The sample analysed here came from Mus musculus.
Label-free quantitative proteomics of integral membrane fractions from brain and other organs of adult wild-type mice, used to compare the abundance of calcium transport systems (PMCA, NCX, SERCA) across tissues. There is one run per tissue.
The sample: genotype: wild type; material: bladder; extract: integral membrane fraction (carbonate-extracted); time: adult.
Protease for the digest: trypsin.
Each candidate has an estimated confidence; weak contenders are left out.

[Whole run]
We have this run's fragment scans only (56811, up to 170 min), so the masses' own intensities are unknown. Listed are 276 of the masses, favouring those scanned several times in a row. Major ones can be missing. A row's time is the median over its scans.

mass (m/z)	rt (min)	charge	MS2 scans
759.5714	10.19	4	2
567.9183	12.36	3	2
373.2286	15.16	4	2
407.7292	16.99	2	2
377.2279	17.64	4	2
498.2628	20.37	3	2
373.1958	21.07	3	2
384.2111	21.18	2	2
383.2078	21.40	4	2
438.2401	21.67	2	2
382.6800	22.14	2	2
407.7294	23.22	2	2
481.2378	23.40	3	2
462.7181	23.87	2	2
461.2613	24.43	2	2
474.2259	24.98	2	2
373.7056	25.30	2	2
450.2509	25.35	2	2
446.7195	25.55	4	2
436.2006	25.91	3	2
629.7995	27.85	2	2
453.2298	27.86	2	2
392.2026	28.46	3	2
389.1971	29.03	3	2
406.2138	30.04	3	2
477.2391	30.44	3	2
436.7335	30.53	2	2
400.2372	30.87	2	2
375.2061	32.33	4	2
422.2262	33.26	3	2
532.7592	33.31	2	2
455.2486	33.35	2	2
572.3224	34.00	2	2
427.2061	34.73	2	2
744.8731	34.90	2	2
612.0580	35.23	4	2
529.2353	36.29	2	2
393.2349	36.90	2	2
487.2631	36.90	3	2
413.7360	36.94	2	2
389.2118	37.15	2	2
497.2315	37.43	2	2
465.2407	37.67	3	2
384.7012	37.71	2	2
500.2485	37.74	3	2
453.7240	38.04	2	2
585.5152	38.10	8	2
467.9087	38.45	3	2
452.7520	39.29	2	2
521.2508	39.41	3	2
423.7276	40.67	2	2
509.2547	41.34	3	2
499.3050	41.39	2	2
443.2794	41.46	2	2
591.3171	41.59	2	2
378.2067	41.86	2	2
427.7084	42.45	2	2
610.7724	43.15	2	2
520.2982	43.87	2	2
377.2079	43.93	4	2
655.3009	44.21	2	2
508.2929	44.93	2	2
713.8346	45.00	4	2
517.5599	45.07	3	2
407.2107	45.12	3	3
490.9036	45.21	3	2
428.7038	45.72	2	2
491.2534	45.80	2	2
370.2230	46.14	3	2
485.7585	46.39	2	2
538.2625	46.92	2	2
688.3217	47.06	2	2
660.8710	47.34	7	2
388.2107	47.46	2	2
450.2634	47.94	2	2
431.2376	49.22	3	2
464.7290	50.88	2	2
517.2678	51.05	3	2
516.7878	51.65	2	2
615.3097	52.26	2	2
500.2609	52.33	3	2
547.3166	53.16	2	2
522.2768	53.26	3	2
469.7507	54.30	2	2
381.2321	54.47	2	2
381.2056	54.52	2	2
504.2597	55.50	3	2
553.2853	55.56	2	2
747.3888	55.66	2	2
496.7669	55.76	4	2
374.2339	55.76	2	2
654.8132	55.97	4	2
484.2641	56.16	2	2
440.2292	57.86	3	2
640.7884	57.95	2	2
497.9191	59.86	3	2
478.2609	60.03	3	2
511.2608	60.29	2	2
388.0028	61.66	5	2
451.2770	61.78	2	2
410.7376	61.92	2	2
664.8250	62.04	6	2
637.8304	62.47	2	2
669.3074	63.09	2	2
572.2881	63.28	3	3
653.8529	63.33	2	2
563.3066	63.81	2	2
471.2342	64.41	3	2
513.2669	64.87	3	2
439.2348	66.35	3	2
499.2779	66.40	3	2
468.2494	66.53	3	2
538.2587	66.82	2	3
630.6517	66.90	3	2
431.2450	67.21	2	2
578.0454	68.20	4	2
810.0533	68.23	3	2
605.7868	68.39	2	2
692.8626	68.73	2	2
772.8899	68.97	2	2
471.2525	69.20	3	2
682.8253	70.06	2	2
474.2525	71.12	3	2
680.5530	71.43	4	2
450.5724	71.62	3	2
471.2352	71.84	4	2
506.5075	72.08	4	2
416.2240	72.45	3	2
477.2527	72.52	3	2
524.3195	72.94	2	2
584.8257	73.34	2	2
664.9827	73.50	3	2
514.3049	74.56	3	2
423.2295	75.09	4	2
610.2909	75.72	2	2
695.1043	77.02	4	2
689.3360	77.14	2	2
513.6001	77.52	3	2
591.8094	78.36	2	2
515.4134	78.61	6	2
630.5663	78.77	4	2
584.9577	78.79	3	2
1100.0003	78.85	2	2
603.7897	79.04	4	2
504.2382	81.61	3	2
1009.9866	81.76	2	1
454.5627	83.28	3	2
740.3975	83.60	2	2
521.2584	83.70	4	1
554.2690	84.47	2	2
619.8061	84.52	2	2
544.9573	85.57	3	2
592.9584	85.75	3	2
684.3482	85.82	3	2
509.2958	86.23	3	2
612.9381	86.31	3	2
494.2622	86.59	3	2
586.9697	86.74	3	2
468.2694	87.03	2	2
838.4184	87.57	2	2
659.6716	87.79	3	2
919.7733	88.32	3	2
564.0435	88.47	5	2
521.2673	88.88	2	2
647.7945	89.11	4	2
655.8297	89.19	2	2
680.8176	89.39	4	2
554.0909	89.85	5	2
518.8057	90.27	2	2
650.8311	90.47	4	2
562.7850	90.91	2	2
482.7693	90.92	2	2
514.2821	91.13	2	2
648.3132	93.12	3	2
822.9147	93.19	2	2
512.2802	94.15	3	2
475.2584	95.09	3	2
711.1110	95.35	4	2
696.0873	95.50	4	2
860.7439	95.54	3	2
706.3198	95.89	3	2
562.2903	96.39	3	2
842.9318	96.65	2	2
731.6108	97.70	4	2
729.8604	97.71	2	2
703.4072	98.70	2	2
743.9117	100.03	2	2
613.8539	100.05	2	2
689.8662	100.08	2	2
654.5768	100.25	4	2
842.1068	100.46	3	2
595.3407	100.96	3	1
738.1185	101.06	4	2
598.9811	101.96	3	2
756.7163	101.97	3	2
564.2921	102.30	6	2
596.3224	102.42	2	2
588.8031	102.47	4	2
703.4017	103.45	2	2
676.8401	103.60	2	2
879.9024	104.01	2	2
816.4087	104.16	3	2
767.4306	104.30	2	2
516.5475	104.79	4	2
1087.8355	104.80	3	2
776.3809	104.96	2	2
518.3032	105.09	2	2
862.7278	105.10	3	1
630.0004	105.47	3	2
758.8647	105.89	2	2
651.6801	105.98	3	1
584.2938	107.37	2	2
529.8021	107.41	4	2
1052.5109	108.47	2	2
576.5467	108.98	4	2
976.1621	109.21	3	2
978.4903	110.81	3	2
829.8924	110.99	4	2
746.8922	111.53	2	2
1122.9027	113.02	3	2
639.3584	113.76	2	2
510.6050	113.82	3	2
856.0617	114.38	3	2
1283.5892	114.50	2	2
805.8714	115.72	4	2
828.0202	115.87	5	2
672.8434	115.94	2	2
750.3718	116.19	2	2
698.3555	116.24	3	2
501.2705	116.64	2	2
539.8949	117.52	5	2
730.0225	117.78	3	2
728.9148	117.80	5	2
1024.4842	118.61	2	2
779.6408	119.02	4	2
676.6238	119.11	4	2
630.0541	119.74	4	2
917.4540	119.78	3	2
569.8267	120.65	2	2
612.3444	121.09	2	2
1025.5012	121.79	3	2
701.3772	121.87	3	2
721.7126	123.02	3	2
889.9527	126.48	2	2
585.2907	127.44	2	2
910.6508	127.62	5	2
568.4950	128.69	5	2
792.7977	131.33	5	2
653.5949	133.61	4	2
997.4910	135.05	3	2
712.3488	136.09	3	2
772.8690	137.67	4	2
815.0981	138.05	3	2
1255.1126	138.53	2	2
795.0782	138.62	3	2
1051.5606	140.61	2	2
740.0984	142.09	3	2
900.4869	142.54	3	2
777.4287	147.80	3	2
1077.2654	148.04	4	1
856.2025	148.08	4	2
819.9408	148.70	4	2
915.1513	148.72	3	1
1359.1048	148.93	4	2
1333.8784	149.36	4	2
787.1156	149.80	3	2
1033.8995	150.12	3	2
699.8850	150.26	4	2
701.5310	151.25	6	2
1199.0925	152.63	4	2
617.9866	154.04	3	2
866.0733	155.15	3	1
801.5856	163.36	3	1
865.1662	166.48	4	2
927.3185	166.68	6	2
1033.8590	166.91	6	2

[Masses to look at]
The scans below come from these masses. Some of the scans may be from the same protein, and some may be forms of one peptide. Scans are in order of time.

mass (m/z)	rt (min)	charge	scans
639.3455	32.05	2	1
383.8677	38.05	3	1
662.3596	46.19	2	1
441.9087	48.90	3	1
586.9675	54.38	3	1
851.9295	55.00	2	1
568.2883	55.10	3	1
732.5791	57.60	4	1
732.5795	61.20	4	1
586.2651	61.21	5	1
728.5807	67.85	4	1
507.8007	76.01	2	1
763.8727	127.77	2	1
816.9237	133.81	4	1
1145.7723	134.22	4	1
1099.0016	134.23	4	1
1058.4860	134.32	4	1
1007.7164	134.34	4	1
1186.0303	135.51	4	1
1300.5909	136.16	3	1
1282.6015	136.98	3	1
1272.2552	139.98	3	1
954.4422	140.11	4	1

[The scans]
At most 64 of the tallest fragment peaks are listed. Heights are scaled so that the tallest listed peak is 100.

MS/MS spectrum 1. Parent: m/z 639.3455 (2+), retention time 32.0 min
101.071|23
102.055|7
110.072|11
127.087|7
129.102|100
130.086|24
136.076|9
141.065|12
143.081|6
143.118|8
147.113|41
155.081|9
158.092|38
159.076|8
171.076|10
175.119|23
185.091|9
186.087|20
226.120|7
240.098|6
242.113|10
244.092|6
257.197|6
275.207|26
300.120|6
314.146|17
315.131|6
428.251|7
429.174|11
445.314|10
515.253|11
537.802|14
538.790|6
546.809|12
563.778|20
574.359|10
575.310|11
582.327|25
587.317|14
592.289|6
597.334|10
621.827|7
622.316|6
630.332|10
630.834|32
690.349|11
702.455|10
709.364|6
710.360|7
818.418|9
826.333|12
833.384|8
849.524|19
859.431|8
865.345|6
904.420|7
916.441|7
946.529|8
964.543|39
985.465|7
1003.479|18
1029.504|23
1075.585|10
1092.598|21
Fragment ions: 101.071 imm. Q, 102.055 imm. E, 129.102 y1-18, 130.086 y1-17, 147.113 y1, 158.092 a2, 186.087 b2, 244.092 internal-QD, 257.197 y2-18, 275.207 y2, 314.146 b3, 315.131 internal-AQD, 428.251 internal-KEAV, 429.174 b4, 445.314 y4, 537.802 y9-18(2+), 546.809 y9(2+), 574.359 y5, 582.327 y10(2+), 630.332 precursor-18(2+), 630.834 precursor-17(2+), 702.455 y6, 833.384 b7, 849.524 y7, 904.420 b8, 946.529 y8-18, 964.543 y8, 985.465 b9-18, 1003.479 b9, 1075.585 y9-17, 1092.598 y9
Proposed sequence: NAQDFKEAVKK
Confidence: high

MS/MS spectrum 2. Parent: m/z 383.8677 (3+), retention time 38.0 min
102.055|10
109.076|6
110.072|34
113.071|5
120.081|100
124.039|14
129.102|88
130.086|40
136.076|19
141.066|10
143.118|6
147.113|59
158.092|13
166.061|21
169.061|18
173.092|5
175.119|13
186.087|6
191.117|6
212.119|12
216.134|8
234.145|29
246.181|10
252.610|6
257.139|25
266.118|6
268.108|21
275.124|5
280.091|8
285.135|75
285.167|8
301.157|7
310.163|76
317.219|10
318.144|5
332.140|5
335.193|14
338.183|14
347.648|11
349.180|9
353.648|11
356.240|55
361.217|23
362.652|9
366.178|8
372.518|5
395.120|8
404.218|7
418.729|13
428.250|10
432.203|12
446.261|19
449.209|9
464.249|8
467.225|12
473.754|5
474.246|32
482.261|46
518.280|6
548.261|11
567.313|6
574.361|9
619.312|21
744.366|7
Relative to scan 1, the neutral mass is about 128.10 Da lighter. Recurring here: scan 1's b2 and y1. Shifted by that mass, divided by the ion's charge: that scan's y4 to 317.219 (y3 here), y5 to 446.261 (y4 here), y6 to 574.361 (y5 here), y10(2+) to 518.280 (y9(2+) here).
Fragment ions: 102.055 imm. E, 120.081 imm. F, 129.102 y1-18, 130.086 y1-17, 147.113 y1, 158.092 a2, 169.061 b2-17, 186.087 b2, 246.181 y2, 317.219 y3, 361.217 y6(2+), 418.729 y7(2+), 428.250 y4-18, 446.261 y4, 473.754 y8-18(2+), 474.246 y8-17(2+), 518.280 y9(2+), 574.361 y5
Proposed sequence: NAQDFKEAVK
Confidence: high

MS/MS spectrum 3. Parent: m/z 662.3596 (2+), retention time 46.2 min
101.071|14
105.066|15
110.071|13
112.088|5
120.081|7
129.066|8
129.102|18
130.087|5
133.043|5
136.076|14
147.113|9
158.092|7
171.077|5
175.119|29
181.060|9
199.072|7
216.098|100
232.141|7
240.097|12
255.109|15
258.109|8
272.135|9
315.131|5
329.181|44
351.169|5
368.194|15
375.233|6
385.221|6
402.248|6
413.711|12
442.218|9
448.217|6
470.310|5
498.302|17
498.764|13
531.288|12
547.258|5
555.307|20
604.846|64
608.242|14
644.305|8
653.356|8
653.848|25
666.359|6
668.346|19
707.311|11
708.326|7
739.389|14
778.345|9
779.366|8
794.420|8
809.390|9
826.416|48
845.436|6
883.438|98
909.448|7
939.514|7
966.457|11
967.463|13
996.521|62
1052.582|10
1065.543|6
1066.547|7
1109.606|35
Fragment ions: 101.071 imm. Q, 112.088 imm. R-17, 158.092 y1-17, 175.119 y1, 255.109 b2-17, 272.135 b2, 368.194 b3-17, 385.221 b3, 413.711 y7(2+), 470.310 a4, 498.302 b4, 604.846 y10(2+), 653.356 precursor-18(2+), 653.848 precursor-17(2+), 809.390 y7-17, 826.416 y7, 1052.582 y9
Proposed sequence: DRLLPPTQNNR
Confidence: high
Probably co-isolated: SQLLGSAHEVQR (2+, m/z 662.85): 216.098 b2, 329.181 b3, 402.248 y3, 531.288 y4, 668.346 y5, 739.389 y6, 794.420 b8, 883.438 y8, 996.521 y9, 1109.606 y10

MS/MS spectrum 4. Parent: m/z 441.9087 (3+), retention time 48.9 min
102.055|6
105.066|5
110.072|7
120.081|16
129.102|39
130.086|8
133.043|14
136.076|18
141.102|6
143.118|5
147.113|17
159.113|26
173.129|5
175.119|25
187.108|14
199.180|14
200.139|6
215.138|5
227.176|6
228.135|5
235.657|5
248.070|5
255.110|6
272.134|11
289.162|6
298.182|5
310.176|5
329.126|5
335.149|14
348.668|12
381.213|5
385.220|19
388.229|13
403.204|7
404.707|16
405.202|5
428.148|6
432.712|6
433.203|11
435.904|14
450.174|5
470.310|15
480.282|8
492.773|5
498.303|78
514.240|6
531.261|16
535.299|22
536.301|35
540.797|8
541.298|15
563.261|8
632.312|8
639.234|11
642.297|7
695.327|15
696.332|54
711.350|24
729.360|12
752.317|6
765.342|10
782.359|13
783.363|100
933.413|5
Same neutral mass as scan 3, at another charge, but 3 min later. Shared peaks include that scan's b2, b3, b4 and y1.
Fragment ions: 175.119 y1, 255.110 b2-17, 272.134 b2, 289.162 y2, 298.182 b5(2+), 385.220 b3, 388.229 b7-18(2+), 403.204 y3, 404.707 y7-18(2+), 405.202 y7-17(2+), 435.904 precursor-18(3+), 470.310 a4, 498.303 b4, 514.240 y4-17, 531.261 y4, 632.312 y5, 711.350 y6-18, 729.360 y6
Proposed sequence: DRLLPPTQNNR
Confidence: high

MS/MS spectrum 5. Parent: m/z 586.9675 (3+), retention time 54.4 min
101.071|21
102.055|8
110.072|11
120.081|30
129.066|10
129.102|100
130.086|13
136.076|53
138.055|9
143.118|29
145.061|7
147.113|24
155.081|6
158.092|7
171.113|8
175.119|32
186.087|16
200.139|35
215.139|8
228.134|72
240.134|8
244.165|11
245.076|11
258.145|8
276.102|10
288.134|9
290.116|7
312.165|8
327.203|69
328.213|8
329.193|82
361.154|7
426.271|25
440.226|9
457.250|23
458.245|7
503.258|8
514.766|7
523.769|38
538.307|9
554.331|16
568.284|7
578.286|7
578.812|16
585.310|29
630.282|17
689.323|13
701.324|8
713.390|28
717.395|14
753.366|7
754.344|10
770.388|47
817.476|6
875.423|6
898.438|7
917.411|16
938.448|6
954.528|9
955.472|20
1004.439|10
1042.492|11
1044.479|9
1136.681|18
Fragment ions: 101.071 imm. Q, 129.102 a1, 136.076 imm. Y, 143.118 internal-AV-28, 145.061 internal-SG, 155.081 internal-PG, 158.092 y1-17, 171.113 internal-AV, 175.119 y1, 186.087 internal-GQ, 200.139 a2, 228.134 b2, 312.165 y3-17, 327.203 b3, 329.193 y3, 426.271 b4, 440.226 y4-17, 457.250 y4, 554.331 b5, 568.284 y5-17, 585.310 y5, 717.395 b6, 753.366 y7-17, 770.388 y7, 898.438 y8, 938.448 y9-17, 955.472 y9, 1042.492 y10
Proposed sequence: [Carbamidomethyl]-VAVVQYSGQGQQQPGR
Confidence: medium

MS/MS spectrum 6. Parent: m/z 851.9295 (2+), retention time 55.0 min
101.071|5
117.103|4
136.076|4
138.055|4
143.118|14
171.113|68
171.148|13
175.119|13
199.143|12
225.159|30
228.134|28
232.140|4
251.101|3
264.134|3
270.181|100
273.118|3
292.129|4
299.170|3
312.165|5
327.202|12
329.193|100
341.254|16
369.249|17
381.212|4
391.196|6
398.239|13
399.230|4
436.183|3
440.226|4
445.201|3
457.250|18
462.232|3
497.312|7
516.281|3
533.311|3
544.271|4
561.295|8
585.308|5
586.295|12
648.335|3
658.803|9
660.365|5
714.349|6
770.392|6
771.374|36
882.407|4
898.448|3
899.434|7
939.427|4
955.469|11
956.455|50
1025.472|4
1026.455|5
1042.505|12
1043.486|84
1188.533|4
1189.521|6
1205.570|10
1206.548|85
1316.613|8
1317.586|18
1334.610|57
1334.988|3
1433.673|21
Fragment ions: 101.071 imm. Q, 136.076 imm. Y, 143.118 a2, 171.113 b2, 171.148 internal-VV-28, 175.119 y1, 199.143 internal-VV, 228.134 internal-VQ, 232.140 y2, 251.101 internal-YS, 264.134 internal-QY-28, 270.181 b3, 273.118 internal-SGQ, 292.129 internal-QY, 312.165 y3-17, 327.202 internal-VVQ, 329.193 y3, 341.254 a4, 369.249 b4, 391.196 internal-VQY, 398.239 internal-AVVQ, 436.183 internal-QYSG, 440.226 y4-17, 457.250 y4, 497.312 b5, 586.295 y5, 658.803 y12-18(2+), 660.365 b6, 714.349 y6, 771.374 y7, 882.407 y8-17, 899.434 y8, 939.427 y9-17, 956.455 y9, 1025.472 y10-18, 1026.455 y10-17, 1043.486 y10, 1188.533 y11-18, 1189.521 y11-17, 1206.548 y11, 1317.586 y12-17, 1334.610 y12, 1433.673 y13
Proposed sequence: VAVVQYSGQGQQ[Deamidated]QPGR
Confidence: low
Other contenders: VAVVQYSGQGQ[Deamidated]QQPGR (low)
Same sequence; the site is what is uncertain.

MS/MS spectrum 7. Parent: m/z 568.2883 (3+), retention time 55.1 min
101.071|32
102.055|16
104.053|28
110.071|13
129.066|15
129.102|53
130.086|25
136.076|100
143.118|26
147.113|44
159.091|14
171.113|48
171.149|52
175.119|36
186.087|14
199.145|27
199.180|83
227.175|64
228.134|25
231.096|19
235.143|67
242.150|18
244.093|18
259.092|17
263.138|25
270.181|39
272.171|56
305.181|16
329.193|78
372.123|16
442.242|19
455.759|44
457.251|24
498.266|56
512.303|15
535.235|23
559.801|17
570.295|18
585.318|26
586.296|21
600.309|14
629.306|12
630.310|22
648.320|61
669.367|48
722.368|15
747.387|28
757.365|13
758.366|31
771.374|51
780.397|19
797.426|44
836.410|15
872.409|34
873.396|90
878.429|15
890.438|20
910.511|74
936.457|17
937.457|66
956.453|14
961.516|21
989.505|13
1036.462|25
Fragment ions: 101.071 imm. Q, 136.076 imm. Y, 143.118 a2, 171.113 b2, 175.119 y1, 270.181 b3, 329.193 y3, 457.251 y4, 586.296 y5, 758.366 y14-17(2+), 771.374 y7, 956.453 y9, 961.516 a10, 989.505 b10
Proposed sequence: VAVVQYSGQGQQ[Deamidated]QPGR
Confidence: medium
Other contenders: VAVVQYSGQGQ[Deamidated]QQPGR (very low)
Same sequence; the site is what is uncertain.

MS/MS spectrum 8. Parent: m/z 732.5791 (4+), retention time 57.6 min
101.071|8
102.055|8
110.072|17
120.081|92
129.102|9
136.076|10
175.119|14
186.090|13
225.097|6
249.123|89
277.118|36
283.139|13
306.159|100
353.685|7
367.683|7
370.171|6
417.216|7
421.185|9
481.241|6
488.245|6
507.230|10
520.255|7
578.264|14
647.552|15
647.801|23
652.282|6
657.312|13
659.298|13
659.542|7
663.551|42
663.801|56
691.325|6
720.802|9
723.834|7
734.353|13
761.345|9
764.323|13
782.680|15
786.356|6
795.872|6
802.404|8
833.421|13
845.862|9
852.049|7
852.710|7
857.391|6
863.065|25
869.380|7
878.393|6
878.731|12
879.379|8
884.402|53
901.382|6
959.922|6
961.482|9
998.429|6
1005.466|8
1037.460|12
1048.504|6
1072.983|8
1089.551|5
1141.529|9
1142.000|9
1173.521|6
Fragment ions: 101.071 imm. Q, 102.055 imm. E, 110.072 imm. H, 120.081 imm. F, 136.076 imm. Y, 175.119 y1, 225.097 internal-SH, 249.123 a2, 277.118 b2, 283.139 internal-PGQ, 306.159 y2, 370.171 internal-PGQS, 421.185 y3, 507.230 internal-PGQSH, 520.255 y4, 578.264 internal-PGQSHA, 652.282 y10(2+), 657.312 y5, 663.551 y23(4+), 663.801 y23(4+) 13C, 720.802 y11(2+), 761.345 y19(3+), 764.323 y12(2+), 786.356 y6, 845.862 y13(2+), 852.049 y22(3+), 884.402 y23(3+), 1005.466 y17-64(2+), 1037.460 y17(2+), 1072.983 y18(2+)
Proposed sequence: FEPGQSHAGVVQYSHNQM[Oxidation]QEHVDMR
Confidence: high

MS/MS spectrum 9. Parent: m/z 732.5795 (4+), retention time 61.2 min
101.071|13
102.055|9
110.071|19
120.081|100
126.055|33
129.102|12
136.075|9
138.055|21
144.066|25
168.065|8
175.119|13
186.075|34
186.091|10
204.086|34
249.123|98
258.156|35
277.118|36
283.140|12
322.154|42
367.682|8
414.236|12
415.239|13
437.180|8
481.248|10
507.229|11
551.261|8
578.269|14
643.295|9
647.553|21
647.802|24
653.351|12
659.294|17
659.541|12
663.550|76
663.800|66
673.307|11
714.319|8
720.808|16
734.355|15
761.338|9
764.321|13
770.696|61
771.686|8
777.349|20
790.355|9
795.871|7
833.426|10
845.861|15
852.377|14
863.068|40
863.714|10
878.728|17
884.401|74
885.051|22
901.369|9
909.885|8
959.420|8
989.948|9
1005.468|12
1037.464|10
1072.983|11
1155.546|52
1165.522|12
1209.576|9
The same precursor as scan 8, but 4 min later. A modification may sit on another residue here, which would move the fragments between the two sites. The peaks in common include that scan's y11(2+), y12(2+), y13(2+), y17(2+), y18(2+), y19(3+), y23(3+) and y23(4+).
Fragment ions: 101.071 imm. Q, 102.055 imm. E, 110.071 imm. H, 120.081 imm. F, 136.075 imm. Y, 175.119 y1, 249.123 a2, 258.156 y2-64, 277.118 b2, 283.140 internal-PGQ, 322.154 y2, 437.180 y3, 507.229 internal-PGQSH, 578.269 internal-PGQSHA, 663.550 y23(4+), 663.800 y23(4+) 13C, 673.307 y5, 720.808 y11(2+), 761.338 y19(3+), 764.321 y12(2+), 790.355 y20(3+), 845.861 y13(2+), 884.401 y23(3+), 901.369 y14-17(2+), 909.885 y14(2+), 959.420 y15(2+), 1005.468 y17-64(2+), 1037.464 y17(2+), 1072.983 y18(2+)
Proposed sequence: FEPGQSHAGVVQYSHNQMQEHVDM[Oxidation]R
Confidence: high

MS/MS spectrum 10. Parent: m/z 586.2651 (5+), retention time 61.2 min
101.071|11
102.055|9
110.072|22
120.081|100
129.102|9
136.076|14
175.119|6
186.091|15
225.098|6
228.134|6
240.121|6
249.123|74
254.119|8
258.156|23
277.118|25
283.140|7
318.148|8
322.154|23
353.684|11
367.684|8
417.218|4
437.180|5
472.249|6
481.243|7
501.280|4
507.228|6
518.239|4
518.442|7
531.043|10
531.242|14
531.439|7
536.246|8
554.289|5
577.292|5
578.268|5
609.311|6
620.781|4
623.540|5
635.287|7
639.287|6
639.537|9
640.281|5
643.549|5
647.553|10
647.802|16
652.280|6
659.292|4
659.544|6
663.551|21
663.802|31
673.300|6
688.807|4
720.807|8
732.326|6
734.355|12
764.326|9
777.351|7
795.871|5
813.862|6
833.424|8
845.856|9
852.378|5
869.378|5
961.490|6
The same neutral mass as scan 9, in a different charge state and at about the same time. The peaks in common include that scan's b2, y1, y2, y3, y11(2+), y12(2+) and y13(2+).
Fragment ions: 101.071 imm. Q, 102.055 imm. E, 110.072 imm. H, 120.081 imm. F, 136.076 imm. Y, 175.119 y1, 225.098 internal-SH, 228.134 internal-VQ, 249.123 a2, 258.156 y2-64, 277.118 b2, 283.140 internal-PGQ, 322.154 y2, 437.180 y3, 472.249 y4-64, 507.228 internal-PGQSH, 518.239 y4-18, 531.043 y23(5+), 531.242 y23(5+) 13C, 531.439 y23(5+) 13C2, 536.246 y4, 578.268 internal-PGQSHA, 609.311 y5-64, 652.280 y10(2+), 688.807 y11-64(2+), 720.807 y11(2+), 732.326 y12-64(2+), 764.326 y12(2+), 813.862 y13-64(2+), 845.856 y13(2+), 869.378 b23(3+)
Proposed sequence: FEPGQSHAGVVQYSHNQMQEHVDM[Oxidation]R
Confidence: fairly high

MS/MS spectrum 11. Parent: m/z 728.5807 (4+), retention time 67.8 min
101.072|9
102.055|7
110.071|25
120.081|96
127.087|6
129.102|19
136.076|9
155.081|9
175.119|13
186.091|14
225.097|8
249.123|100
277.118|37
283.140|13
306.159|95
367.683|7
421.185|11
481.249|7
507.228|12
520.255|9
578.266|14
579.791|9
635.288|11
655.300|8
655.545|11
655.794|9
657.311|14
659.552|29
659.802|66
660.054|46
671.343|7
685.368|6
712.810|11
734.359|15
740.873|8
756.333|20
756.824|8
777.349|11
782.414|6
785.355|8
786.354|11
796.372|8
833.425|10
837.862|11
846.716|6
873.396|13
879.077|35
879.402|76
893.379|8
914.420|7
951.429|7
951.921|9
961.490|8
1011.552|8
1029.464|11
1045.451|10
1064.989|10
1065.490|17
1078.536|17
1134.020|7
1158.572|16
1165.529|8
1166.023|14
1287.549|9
Against scan 8, the neutral mass is about 15.99 Da lighter. The peaks in common include scan 8's b2, y1, y2, y3, y4, y5 and y6. Moved by the same mass, divided by the ion's charge: that scan's y11(2+) to 712.810, y12(2+) to 756.333, y13(2+) to 837.862, y17(2+) to 1029.464, y18(2+) to 1064.989.
Fragment ions: 101.072 imm. Q, 102.055 imm. E, 110.071 imm. H, 120.081 imm. F, 127.087 internal-PG-28, 136.076 imm. Y, 155.081 internal-PG, 175.119 y1, 225.097 internal-SH, 249.123 a2, 277.118 b2, 283.140 internal-PGQ, 306.159 y2, 421.185 y3, 507.228 internal-PGQSH, 520.255 y4, 578.266 internal-PGQSHA, 635.288 y22(4+), 657.311 y5, 659.552 y23(4+), 659.802 y23(4+) 13C, 660.054 y23(4+) 13C2, 712.810 y11(2+), 756.333 y12(2+), 786.354 y6, 837.862 y13(2+), 846.716 y22(3+), 879.077 y23(3+), 893.379 b9-18, 914.420 y7, 951.429 y15(2+), 1029.464 y17(2+), 1045.451 y8, 1064.989 y18(2+), 1065.490 y18(2+) 13C, 1287.549 y10
Proposed sequence: FEPGQSHAGVVQYSHNQMQEHVDMR
Confidence: high

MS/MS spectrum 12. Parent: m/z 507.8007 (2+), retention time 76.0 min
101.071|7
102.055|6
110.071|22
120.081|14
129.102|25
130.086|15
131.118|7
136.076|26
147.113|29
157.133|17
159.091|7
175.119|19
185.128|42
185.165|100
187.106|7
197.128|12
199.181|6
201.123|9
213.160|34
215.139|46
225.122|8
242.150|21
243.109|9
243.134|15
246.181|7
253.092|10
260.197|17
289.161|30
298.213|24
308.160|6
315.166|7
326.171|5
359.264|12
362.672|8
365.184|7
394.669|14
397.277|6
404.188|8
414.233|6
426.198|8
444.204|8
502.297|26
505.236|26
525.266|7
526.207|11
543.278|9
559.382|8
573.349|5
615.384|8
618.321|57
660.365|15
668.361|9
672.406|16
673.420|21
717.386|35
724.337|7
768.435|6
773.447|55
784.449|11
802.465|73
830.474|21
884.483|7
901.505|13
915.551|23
Fragment ions: 157.133 a2, 175.119 y1, 185.128 b2, 298.213 b3, 397.277 b4, 404.188 y3, 505.236 y4, 618.321 y5, 717.386 y6, 830.474 y7, 884.483 y8-17, 901.505 y8
Proposed sequence: IALVITD[Carbamidomethyl]GR
Confidence: very low

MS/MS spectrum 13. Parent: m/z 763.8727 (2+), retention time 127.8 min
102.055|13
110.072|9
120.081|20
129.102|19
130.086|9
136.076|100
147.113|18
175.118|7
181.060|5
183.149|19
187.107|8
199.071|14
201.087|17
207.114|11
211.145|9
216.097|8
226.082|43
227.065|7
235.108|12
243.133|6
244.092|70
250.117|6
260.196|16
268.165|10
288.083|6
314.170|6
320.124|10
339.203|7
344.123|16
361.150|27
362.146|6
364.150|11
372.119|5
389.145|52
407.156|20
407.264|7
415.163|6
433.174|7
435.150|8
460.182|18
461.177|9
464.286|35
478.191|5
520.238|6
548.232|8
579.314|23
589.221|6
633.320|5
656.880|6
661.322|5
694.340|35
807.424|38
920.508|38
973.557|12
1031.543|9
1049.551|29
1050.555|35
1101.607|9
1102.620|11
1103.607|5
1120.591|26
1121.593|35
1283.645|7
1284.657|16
Fragment ions: 102.055 a1, 120.081 imm. F, 129.102 y1-18, 130.086 y1-17, 136.076 imm. Y, 147.113 y1, 201.087 internal-AE, 207.114 internal-YA-28, 216.097 a2, 226.082 b2-18, 227.065 b2-17, 235.108 internal-YA, 243.133 internal-EL, 244.092 b2, 260.196 y2, 288.083 internal-DDG, 314.170 internal-AEL, 320.124 internal-DGF, 364.150 internal-YAE, 389.145 b3-18, 407.156 b3, 407.264 y3, 435.150 internal-DDGF, 460.182 b4-18, 464.286 y4, 478.191 b4, 579.314 y5, 589.221 b5-18, 633.320 y11-18(2+), 694.340 y6, 807.424 y7, 920.508 y8, 1031.543 y9-18, 1049.551 y9, 1050.555 y9 13C, 1120.591 y10, 1121.593 y10 13C, 1283.645 y11
Proposed sequence: ENYAELLDDGFLK
Confidence: high

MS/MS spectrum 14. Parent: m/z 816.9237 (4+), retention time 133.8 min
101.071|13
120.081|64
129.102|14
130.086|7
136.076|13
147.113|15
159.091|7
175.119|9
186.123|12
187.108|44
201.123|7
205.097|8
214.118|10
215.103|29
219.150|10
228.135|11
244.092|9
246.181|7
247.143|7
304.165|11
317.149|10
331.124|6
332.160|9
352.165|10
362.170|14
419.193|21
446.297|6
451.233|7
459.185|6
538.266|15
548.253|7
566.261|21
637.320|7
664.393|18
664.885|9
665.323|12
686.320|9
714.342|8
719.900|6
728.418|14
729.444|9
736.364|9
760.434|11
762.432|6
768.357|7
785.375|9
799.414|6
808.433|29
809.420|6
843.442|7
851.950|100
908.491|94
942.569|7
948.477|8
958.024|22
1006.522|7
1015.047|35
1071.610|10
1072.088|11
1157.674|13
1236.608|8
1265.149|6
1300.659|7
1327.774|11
Fragment ions: 101.071 imm. Q, 120.081 imm. F, 129.102 y1-18, 130.086 y1-17, 147.113 y1, 186.123 internal-NV-28, 187.108 a2, 201.123 internal-IS, 205.097 internal-FG, 214.118 internal-NV, 215.103 b2, 219.150 internal-VF-28, 228.135 internal-LN, 244.092 internal-DQ, 246.181 y2, 247.143 internal-VF, 304.165 internal-VFG, 331.124 internal-SDQ, 352.165 internal-FGF, 362.170 b3, 419.193 b4, 446.297 y4, 451.233 internal-VFGF, 538.266 a5, 548.253 b5-18, 566.261 b5, 664.393 y13(2+), 665.323 b6, 719.900 y14-17(2+), 728.418 y14(2+), 729.444 y7, 736.364 b7, 808.433 y15(2+), 843.442 y16-17(2+), 851.950 y16(2+), 908.491 y17(2+), 942.569 y9, 958.024 y18(2+), 1006.522 y19-17(2+), 1015.047 y19(2+), 1157.674 y11, 1265.149 y24(2+), 1327.774 y13
Proposed sequence: DVFGFVAGSDQLNVISC[Carbamidomethyl]QGLSQGRP[Oxidation]GISLVK
Confidence: medium

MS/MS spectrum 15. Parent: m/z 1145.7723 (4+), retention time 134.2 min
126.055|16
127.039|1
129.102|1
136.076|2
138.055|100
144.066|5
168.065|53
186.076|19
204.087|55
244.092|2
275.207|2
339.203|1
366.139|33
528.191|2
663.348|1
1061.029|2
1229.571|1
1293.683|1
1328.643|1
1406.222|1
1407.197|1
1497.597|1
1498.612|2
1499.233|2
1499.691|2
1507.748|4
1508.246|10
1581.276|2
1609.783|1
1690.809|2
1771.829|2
Fragment ions: none made
Proposed sequence: none found

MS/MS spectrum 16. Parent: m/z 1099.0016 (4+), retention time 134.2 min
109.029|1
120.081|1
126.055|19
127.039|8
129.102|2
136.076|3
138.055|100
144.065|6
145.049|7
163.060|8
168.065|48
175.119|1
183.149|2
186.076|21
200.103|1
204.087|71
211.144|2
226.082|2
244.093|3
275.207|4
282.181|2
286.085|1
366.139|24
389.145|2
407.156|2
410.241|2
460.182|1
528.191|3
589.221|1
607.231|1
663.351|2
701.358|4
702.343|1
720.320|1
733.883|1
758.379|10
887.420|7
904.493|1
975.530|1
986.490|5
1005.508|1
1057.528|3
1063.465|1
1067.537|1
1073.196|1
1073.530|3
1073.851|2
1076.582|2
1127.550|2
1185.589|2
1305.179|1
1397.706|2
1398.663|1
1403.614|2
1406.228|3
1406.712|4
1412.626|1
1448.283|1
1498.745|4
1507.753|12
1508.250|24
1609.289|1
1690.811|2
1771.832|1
Fragment ions: 120.081 imm. F, 129.102 y1-18, 136.076 imm. Y, 138.055 oxonium HexNAc fragment, 144.065 oxonium HexNAc fragment, 168.065 oxonium HexNAc-2H2O, 186.076 oxonium HexNAc-H2O, 200.103 internal-AQ, 204.087 oxonium HexNAc, 226.082 b2-18, 244.093 b2, 275.207 y2, 366.139 oxonium HexHexNAc, 389.145 b3-18, 407.156 b3, 460.182 b4-18, 528.191 oxonium Hex2HexNAc, 589.221 b5-18, 607.231 b5, 663.351 y5, 720.320 b6, 904.493 y7, 975.530 y8, 1005.508 Y1(3+), 1063.465 b9, 1073.196 Y2(3+), 1073.530 Y2(3+) 13C, 1076.582 y9, 1406.228 Y0(2+), 1507.753 Y1(2+), 1508.250 Y1(2+) 13C, 1609.289 Y2(2+)
Proposed sequence: ENYAELLDDGFLKN[Glycan:HexNAc3Hex6]ITAQIC[Carbamidomethyl]IDKK
Confidence: fairly high

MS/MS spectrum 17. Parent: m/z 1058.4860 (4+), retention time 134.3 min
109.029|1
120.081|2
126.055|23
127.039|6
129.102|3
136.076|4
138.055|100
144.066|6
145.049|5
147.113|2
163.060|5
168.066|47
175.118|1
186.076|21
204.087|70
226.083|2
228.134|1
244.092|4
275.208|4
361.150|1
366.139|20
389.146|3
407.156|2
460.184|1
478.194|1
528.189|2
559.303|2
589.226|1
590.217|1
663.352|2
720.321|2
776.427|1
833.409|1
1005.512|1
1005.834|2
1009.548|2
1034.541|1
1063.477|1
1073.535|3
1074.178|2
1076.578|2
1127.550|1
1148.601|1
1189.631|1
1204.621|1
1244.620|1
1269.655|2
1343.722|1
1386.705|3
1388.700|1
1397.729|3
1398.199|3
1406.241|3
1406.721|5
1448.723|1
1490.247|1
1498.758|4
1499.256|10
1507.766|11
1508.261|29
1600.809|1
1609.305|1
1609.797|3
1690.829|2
Fragment ions: 120.081 imm. F, 129.102 y1-18, 136.076 imm. Y, 138.055 oxonium HexNAc fragment, 144.066 oxonium HexNAc fragment, 147.113 y1, 168.066 oxonium HexNAc-2H2O, 186.076 oxonium HexNAc-H2O, 204.087 oxonium HexNAc, 226.083 b2-18, 228.134 internal-NI, 244.092 b2, 275.208 y2, 366.139 oxonium HexHexNAc, 389.146 b3-18, 407.156 b3, 460.184 b4-18, 478.194 b4, 528.189 oxonium Hex2HexNAc, 589.226 b5-18, 590.217 b5-17, 663.352 y5, 720.321 b6, 776.427 y6, 833.409 b7, 1005.512 Y1(3+), 1076.578 y9, 1507.766 Y1(2+), 1508.261 Y1(2+) 13C, 1609.305 Y2(2+), 1609.797 Y2(2+) 13C
Proposed sequence: ENYAELLDDGFLKN[Glycan:HexNAc3Hex5]ITAQIC[Carbamidomethyl]IDKK
Confidence: fairly high

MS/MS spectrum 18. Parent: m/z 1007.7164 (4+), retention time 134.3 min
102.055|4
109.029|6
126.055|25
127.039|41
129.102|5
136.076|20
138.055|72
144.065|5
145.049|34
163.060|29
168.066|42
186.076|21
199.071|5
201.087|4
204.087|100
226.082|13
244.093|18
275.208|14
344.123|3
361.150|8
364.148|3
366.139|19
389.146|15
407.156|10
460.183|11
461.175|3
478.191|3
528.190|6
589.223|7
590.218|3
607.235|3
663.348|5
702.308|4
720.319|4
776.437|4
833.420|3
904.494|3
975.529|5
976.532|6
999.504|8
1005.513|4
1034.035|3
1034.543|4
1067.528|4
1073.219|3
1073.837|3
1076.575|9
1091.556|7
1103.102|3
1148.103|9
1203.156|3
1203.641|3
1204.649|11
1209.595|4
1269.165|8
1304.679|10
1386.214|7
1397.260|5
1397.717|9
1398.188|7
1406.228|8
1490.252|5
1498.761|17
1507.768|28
Fragment ions: 102.055 a1, 129.102 y1-18, 136.076 imm. Y, 138.055 oxonium HexNAc fragment, 144.065 oxonium HexNAc fragment, 168.066 oxonium HexNAc-2H2O, 186.076 oxonium HexNAc-H2O, 201.087 internal-AE, 204.087 oxonium HexNAc, 226.082 b2-18, 244.093 b2, 275.208 y2, 364.148 internal-YAE, 366.139 oxonium HexHexNAc, 389.146 b3-18, 407.156 b3, 460.183 b4-18, 478.191 b4, 528.190 oxonium Hex2HexNAc, 589.223 b5-18, 607.235 b5, 663.348 y5, 702.308 b6-18, 720.319 b6, 776.437 y6, 904.494 y7, 975.529 y8, 1005.513 Y1(3+), 1076.575 y9, 1103.102 y19(2+), 1406.228 Y0(2+), 1507.768 Y1(2+)
Proposed sequence: ENYAELLDDGFLKN[Glycan:HexNAc2Hex5]ITAQIC[Carbamidomethyl]IDKK
Confidence: fairly high

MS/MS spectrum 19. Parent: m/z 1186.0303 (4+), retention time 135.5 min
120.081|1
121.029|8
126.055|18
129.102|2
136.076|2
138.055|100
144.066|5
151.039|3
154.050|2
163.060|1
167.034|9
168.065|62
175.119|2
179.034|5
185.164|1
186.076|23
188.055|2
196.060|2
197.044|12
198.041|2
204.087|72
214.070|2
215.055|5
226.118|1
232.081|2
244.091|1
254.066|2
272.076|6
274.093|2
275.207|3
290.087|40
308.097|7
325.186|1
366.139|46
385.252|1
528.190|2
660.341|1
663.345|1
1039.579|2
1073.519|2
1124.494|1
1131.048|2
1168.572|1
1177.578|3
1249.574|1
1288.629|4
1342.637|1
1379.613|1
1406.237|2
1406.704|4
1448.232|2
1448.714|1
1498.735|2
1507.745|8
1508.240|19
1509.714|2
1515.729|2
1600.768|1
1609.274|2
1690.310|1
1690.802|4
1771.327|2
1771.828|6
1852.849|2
Fragment ions: none made
Proposed sequence: no confident match

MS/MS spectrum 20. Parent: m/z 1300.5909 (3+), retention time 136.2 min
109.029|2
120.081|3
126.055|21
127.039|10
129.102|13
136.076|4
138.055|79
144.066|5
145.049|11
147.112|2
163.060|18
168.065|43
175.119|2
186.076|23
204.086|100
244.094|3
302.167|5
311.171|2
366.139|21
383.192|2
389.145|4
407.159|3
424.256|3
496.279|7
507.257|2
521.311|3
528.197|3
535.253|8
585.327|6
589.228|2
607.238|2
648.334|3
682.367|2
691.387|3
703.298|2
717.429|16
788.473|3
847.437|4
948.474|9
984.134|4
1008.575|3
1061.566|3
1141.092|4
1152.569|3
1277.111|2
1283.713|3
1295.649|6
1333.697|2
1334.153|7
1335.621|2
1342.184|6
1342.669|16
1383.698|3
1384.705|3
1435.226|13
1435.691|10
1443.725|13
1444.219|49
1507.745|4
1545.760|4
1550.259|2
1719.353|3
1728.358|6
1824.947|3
Fragment ions: 120.081 imm. F, 129.102 y1-18, 136.076 imm. Y, 138.055 oxonium HexNAc fragment, 144.066 oxonium HexNAc fragment, 147.112 y1, 168.065 oxonium HexNAc-2H2O, 186.076 oxonium HexNAc-H2O, 204.086 oxonium HexNAc, 244.094 b2, 366.139 oxonium HexHexNAc, 389.145 b3-18, 407.159 b3, 528.197 oxonium Hex2HexNAc, 535.253 y4, 589.228 b5-18, 607.238 b5, 648.334 y5, 703.298 b6-17, 847.437 y7, 948.474 y8, 1061.566 y9, 1342.184 Y0(2+), 1443.725 Y1(2+)
Proposed sequence: ENYAELLDDGFLKN[Glycan:HexNAc2Hex5]ITAQIC[Carbamidomethyl]IDK
Confidence: fairly high

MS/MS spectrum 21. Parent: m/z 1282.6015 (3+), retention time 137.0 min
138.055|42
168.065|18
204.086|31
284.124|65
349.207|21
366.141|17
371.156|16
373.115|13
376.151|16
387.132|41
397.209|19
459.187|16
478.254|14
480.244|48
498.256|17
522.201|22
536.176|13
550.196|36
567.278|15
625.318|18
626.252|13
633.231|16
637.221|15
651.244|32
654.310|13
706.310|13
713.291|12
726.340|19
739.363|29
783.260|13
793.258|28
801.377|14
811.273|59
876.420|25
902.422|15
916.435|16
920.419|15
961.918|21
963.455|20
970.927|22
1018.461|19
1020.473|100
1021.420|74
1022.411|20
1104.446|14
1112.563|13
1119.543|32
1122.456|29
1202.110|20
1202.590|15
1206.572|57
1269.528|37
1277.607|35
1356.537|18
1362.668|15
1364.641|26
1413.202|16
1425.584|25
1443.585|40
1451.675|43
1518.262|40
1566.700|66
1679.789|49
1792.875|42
Fragment ions: none made
Proposed sequence: unidentified

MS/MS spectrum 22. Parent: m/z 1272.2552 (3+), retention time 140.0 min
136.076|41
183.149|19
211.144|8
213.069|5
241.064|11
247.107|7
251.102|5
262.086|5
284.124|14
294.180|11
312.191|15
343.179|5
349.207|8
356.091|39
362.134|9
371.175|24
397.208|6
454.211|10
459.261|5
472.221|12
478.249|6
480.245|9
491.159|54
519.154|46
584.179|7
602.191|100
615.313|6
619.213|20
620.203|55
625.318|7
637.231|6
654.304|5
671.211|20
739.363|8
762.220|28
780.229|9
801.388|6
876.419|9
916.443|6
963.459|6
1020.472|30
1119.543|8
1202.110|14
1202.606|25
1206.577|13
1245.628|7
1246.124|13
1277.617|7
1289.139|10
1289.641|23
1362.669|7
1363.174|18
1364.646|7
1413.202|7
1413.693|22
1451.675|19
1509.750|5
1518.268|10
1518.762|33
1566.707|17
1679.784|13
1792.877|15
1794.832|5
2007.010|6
Fragment ions: 136.076 imm. Y, 183.149 internal-PI-28, 211.144 internal-PI, 213.069 a2, 241.064 b2, 262.086 internal-TC[Carbamidomethyl], 284.124 internal-PAD, 294.180 internal-PIT-18, 312.191 internal-PIT, 349.207 y3, 356.091 b3, 371.175 internal-C[Carbamidomethyl]PI, 397.208 internal-PADI, 459.261 internal-PITF, 472.221 internal-TC[Carbamidomethyl]PI, 478.249 y4, 491.159 a4, 519.154 b4, 602.191 b5-18, 620.203 b5, 625.318 y5, 637.231 internal-PDYTC[Carbamidomethyl], 739.363 y6, 762.220 b6-18, 780.229 b6, 876.419 y7, 963.459 y8, 1020.472 y9, 1119.543 y10, 1202.110 y23(2+), 1202.606 y23(2+) 13C, 1206.577 y11, 1245.628 y24(2+), 1246.124 y24(2+) 13C, 1277.617 y12, 1289.139 y25(2+), 1289.641 y25(2+) 13C, 1362.669 y26(2+), 1363.174 y26(2+) 13C, 1364.646 y13, 1413.202 y27(2+), 1413.693 y27(2+) 13C, 1451.675 y14, 1509.750 y29-17(2+), 1518.268 y29(2+), 1518.762 y29(2+) 13C, 1566.707 y15, 1679.784 y16, 1792.877 y17, 2007.010 y19
Proposed sequence: C[Pyro-carbamidomethyl]PDYTC[Carbamidomethyl]PITFSSPADITILLDSSASVGSHNFETTK
Confidence: medium

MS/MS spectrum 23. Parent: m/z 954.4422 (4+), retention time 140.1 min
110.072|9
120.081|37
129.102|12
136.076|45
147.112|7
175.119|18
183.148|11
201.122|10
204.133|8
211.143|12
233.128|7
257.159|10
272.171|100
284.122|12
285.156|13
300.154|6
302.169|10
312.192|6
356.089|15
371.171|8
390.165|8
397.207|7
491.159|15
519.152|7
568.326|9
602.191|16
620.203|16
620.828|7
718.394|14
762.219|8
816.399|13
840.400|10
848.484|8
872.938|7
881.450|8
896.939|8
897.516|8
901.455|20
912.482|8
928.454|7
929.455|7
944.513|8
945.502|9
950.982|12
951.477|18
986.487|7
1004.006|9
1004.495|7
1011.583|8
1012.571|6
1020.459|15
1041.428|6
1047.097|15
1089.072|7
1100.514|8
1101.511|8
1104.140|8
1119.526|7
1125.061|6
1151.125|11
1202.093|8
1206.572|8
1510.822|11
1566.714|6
Fragment ions: 110.072 imm. H, 120.081 imm. F, 129.102 y1-18, 136.076 imm. Y, 147.112 y1, 284.122 internal-PAD, 300.154 internal-ADI, 312.192 internal-PIT, 356.089 b3, 371.171 internal-C[Carbamidomethyl]PI, 397.207 internal-PADI, 491.159 a4, 519.152 b4, 602.191 b5-18, 620.203 b5, 762.219 b6-18, 840.400 y16(2+), 896.939 y17(2+), 1004.006 y19(2+), 1020.459 y9, 1101.511 y10-18, 1119.526 y10, 1202.093 y23(2+), 1206.572 y11, 1566.714 y15
Proposed sequence: C[Pyro-carbamidomethyl]PDYTC[Carbamidomethyl]PITFSSPADITILLDSSASVGSHNFETTK
Confidence: low

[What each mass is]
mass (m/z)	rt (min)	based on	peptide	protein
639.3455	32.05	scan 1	NAQDFKEAVKK	Col6a1
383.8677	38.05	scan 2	NAQDFKEAVK	Col6a1
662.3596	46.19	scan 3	DRLLPPTQNNR	Col6a1
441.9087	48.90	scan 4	DRLLPPTQNNR	Col6a1
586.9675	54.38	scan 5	[Carbamidomethyl]-VAVVQYSGQGQQQPGR (uncertain)	Col6a1, if the peptide is right
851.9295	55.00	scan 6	VAVVQYSGQGQQ[Deamidated]QPGR (site uncertain)	Col6a1
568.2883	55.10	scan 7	VAVVQYSGQGQQ[Deamidated]QPGR (site uncertain)	Col6a1
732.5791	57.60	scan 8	FEPGQSHAGVVQYSHNQM[Oxidation]QEHVDMR	Col6a1
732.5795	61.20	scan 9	FEPGQSHAGVVQYSHNQMQEHVDM[Oxidation]R	Col6a1
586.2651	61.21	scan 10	FEPGQSHAGVVQYSHNQMQEHVDM[Oxidation]R	Col6a1
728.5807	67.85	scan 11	FEPGQSHAGVVQYSHNQMQEHVDMR	Col6a1
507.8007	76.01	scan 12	IALVITD[Carbamidomethyl]GR (only a guess)	Col6a1, if the peptide is right
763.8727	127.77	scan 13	ENYAELLDDGFLK	Col6a1
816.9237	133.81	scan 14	DVFGFVAGSDQLNVISC[Carbamidomethyl]QGLSQGRP[Oxidation]GISLVK (uncertain)	Col6a1, if the peptide is right
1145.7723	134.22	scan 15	unknown	-
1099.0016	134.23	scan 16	ENYAELLDDGFLKN[Glycan:HexNAc3Hex6]ITAQIC[Carbamidomethyl]IDKK	Col6a1
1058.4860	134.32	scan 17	ENYAELLDDGFLKN[Glycan:HexNAc3Hex5]ITAQIC[Carbamidomethyl]IDKK	Col6a1
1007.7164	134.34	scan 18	ENYAELLDDGFLKN[Glycan:HexNAc2Hex5]ITAQIC[Carbamidomethyl]IDKK	Col6a1
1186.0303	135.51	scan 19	unknown	-
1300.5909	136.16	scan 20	ENYAELLDDGFLKN[Glycan:HexNAc2Hex5]ITAQIC[Carbamidomethyl]IDK	Col6a1
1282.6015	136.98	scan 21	unknown	-
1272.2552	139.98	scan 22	C[Pyro-carbamidomethyl]PDYTC[Carbamidomethyl]PITFSSPADITILLDSSASVGSHNFETTK (uncertain)	Col6a1, if the peptide is right
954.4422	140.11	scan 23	C[Pyro-carbamidomethyl]PDYTC[Carbamidomethyl]PITFSSPADITILLDSSASVGSHNFETTK (only a guess)	Col6a1, if the peptide is right

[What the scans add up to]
- Scans 1, 2, 3, 4, 6, 7, 8, 9, 10, 11, 13, 16, 17, 18 and 20: 8 peptides of Collagen alpha-1(VI) chain (Col6a1, Q04857). These scans cover residues 652-676, 682-692, 711-721, 788-811 and 870-885 of its 1025 residues. Scans 5, 12, 14, 22 and 23 may belong here too.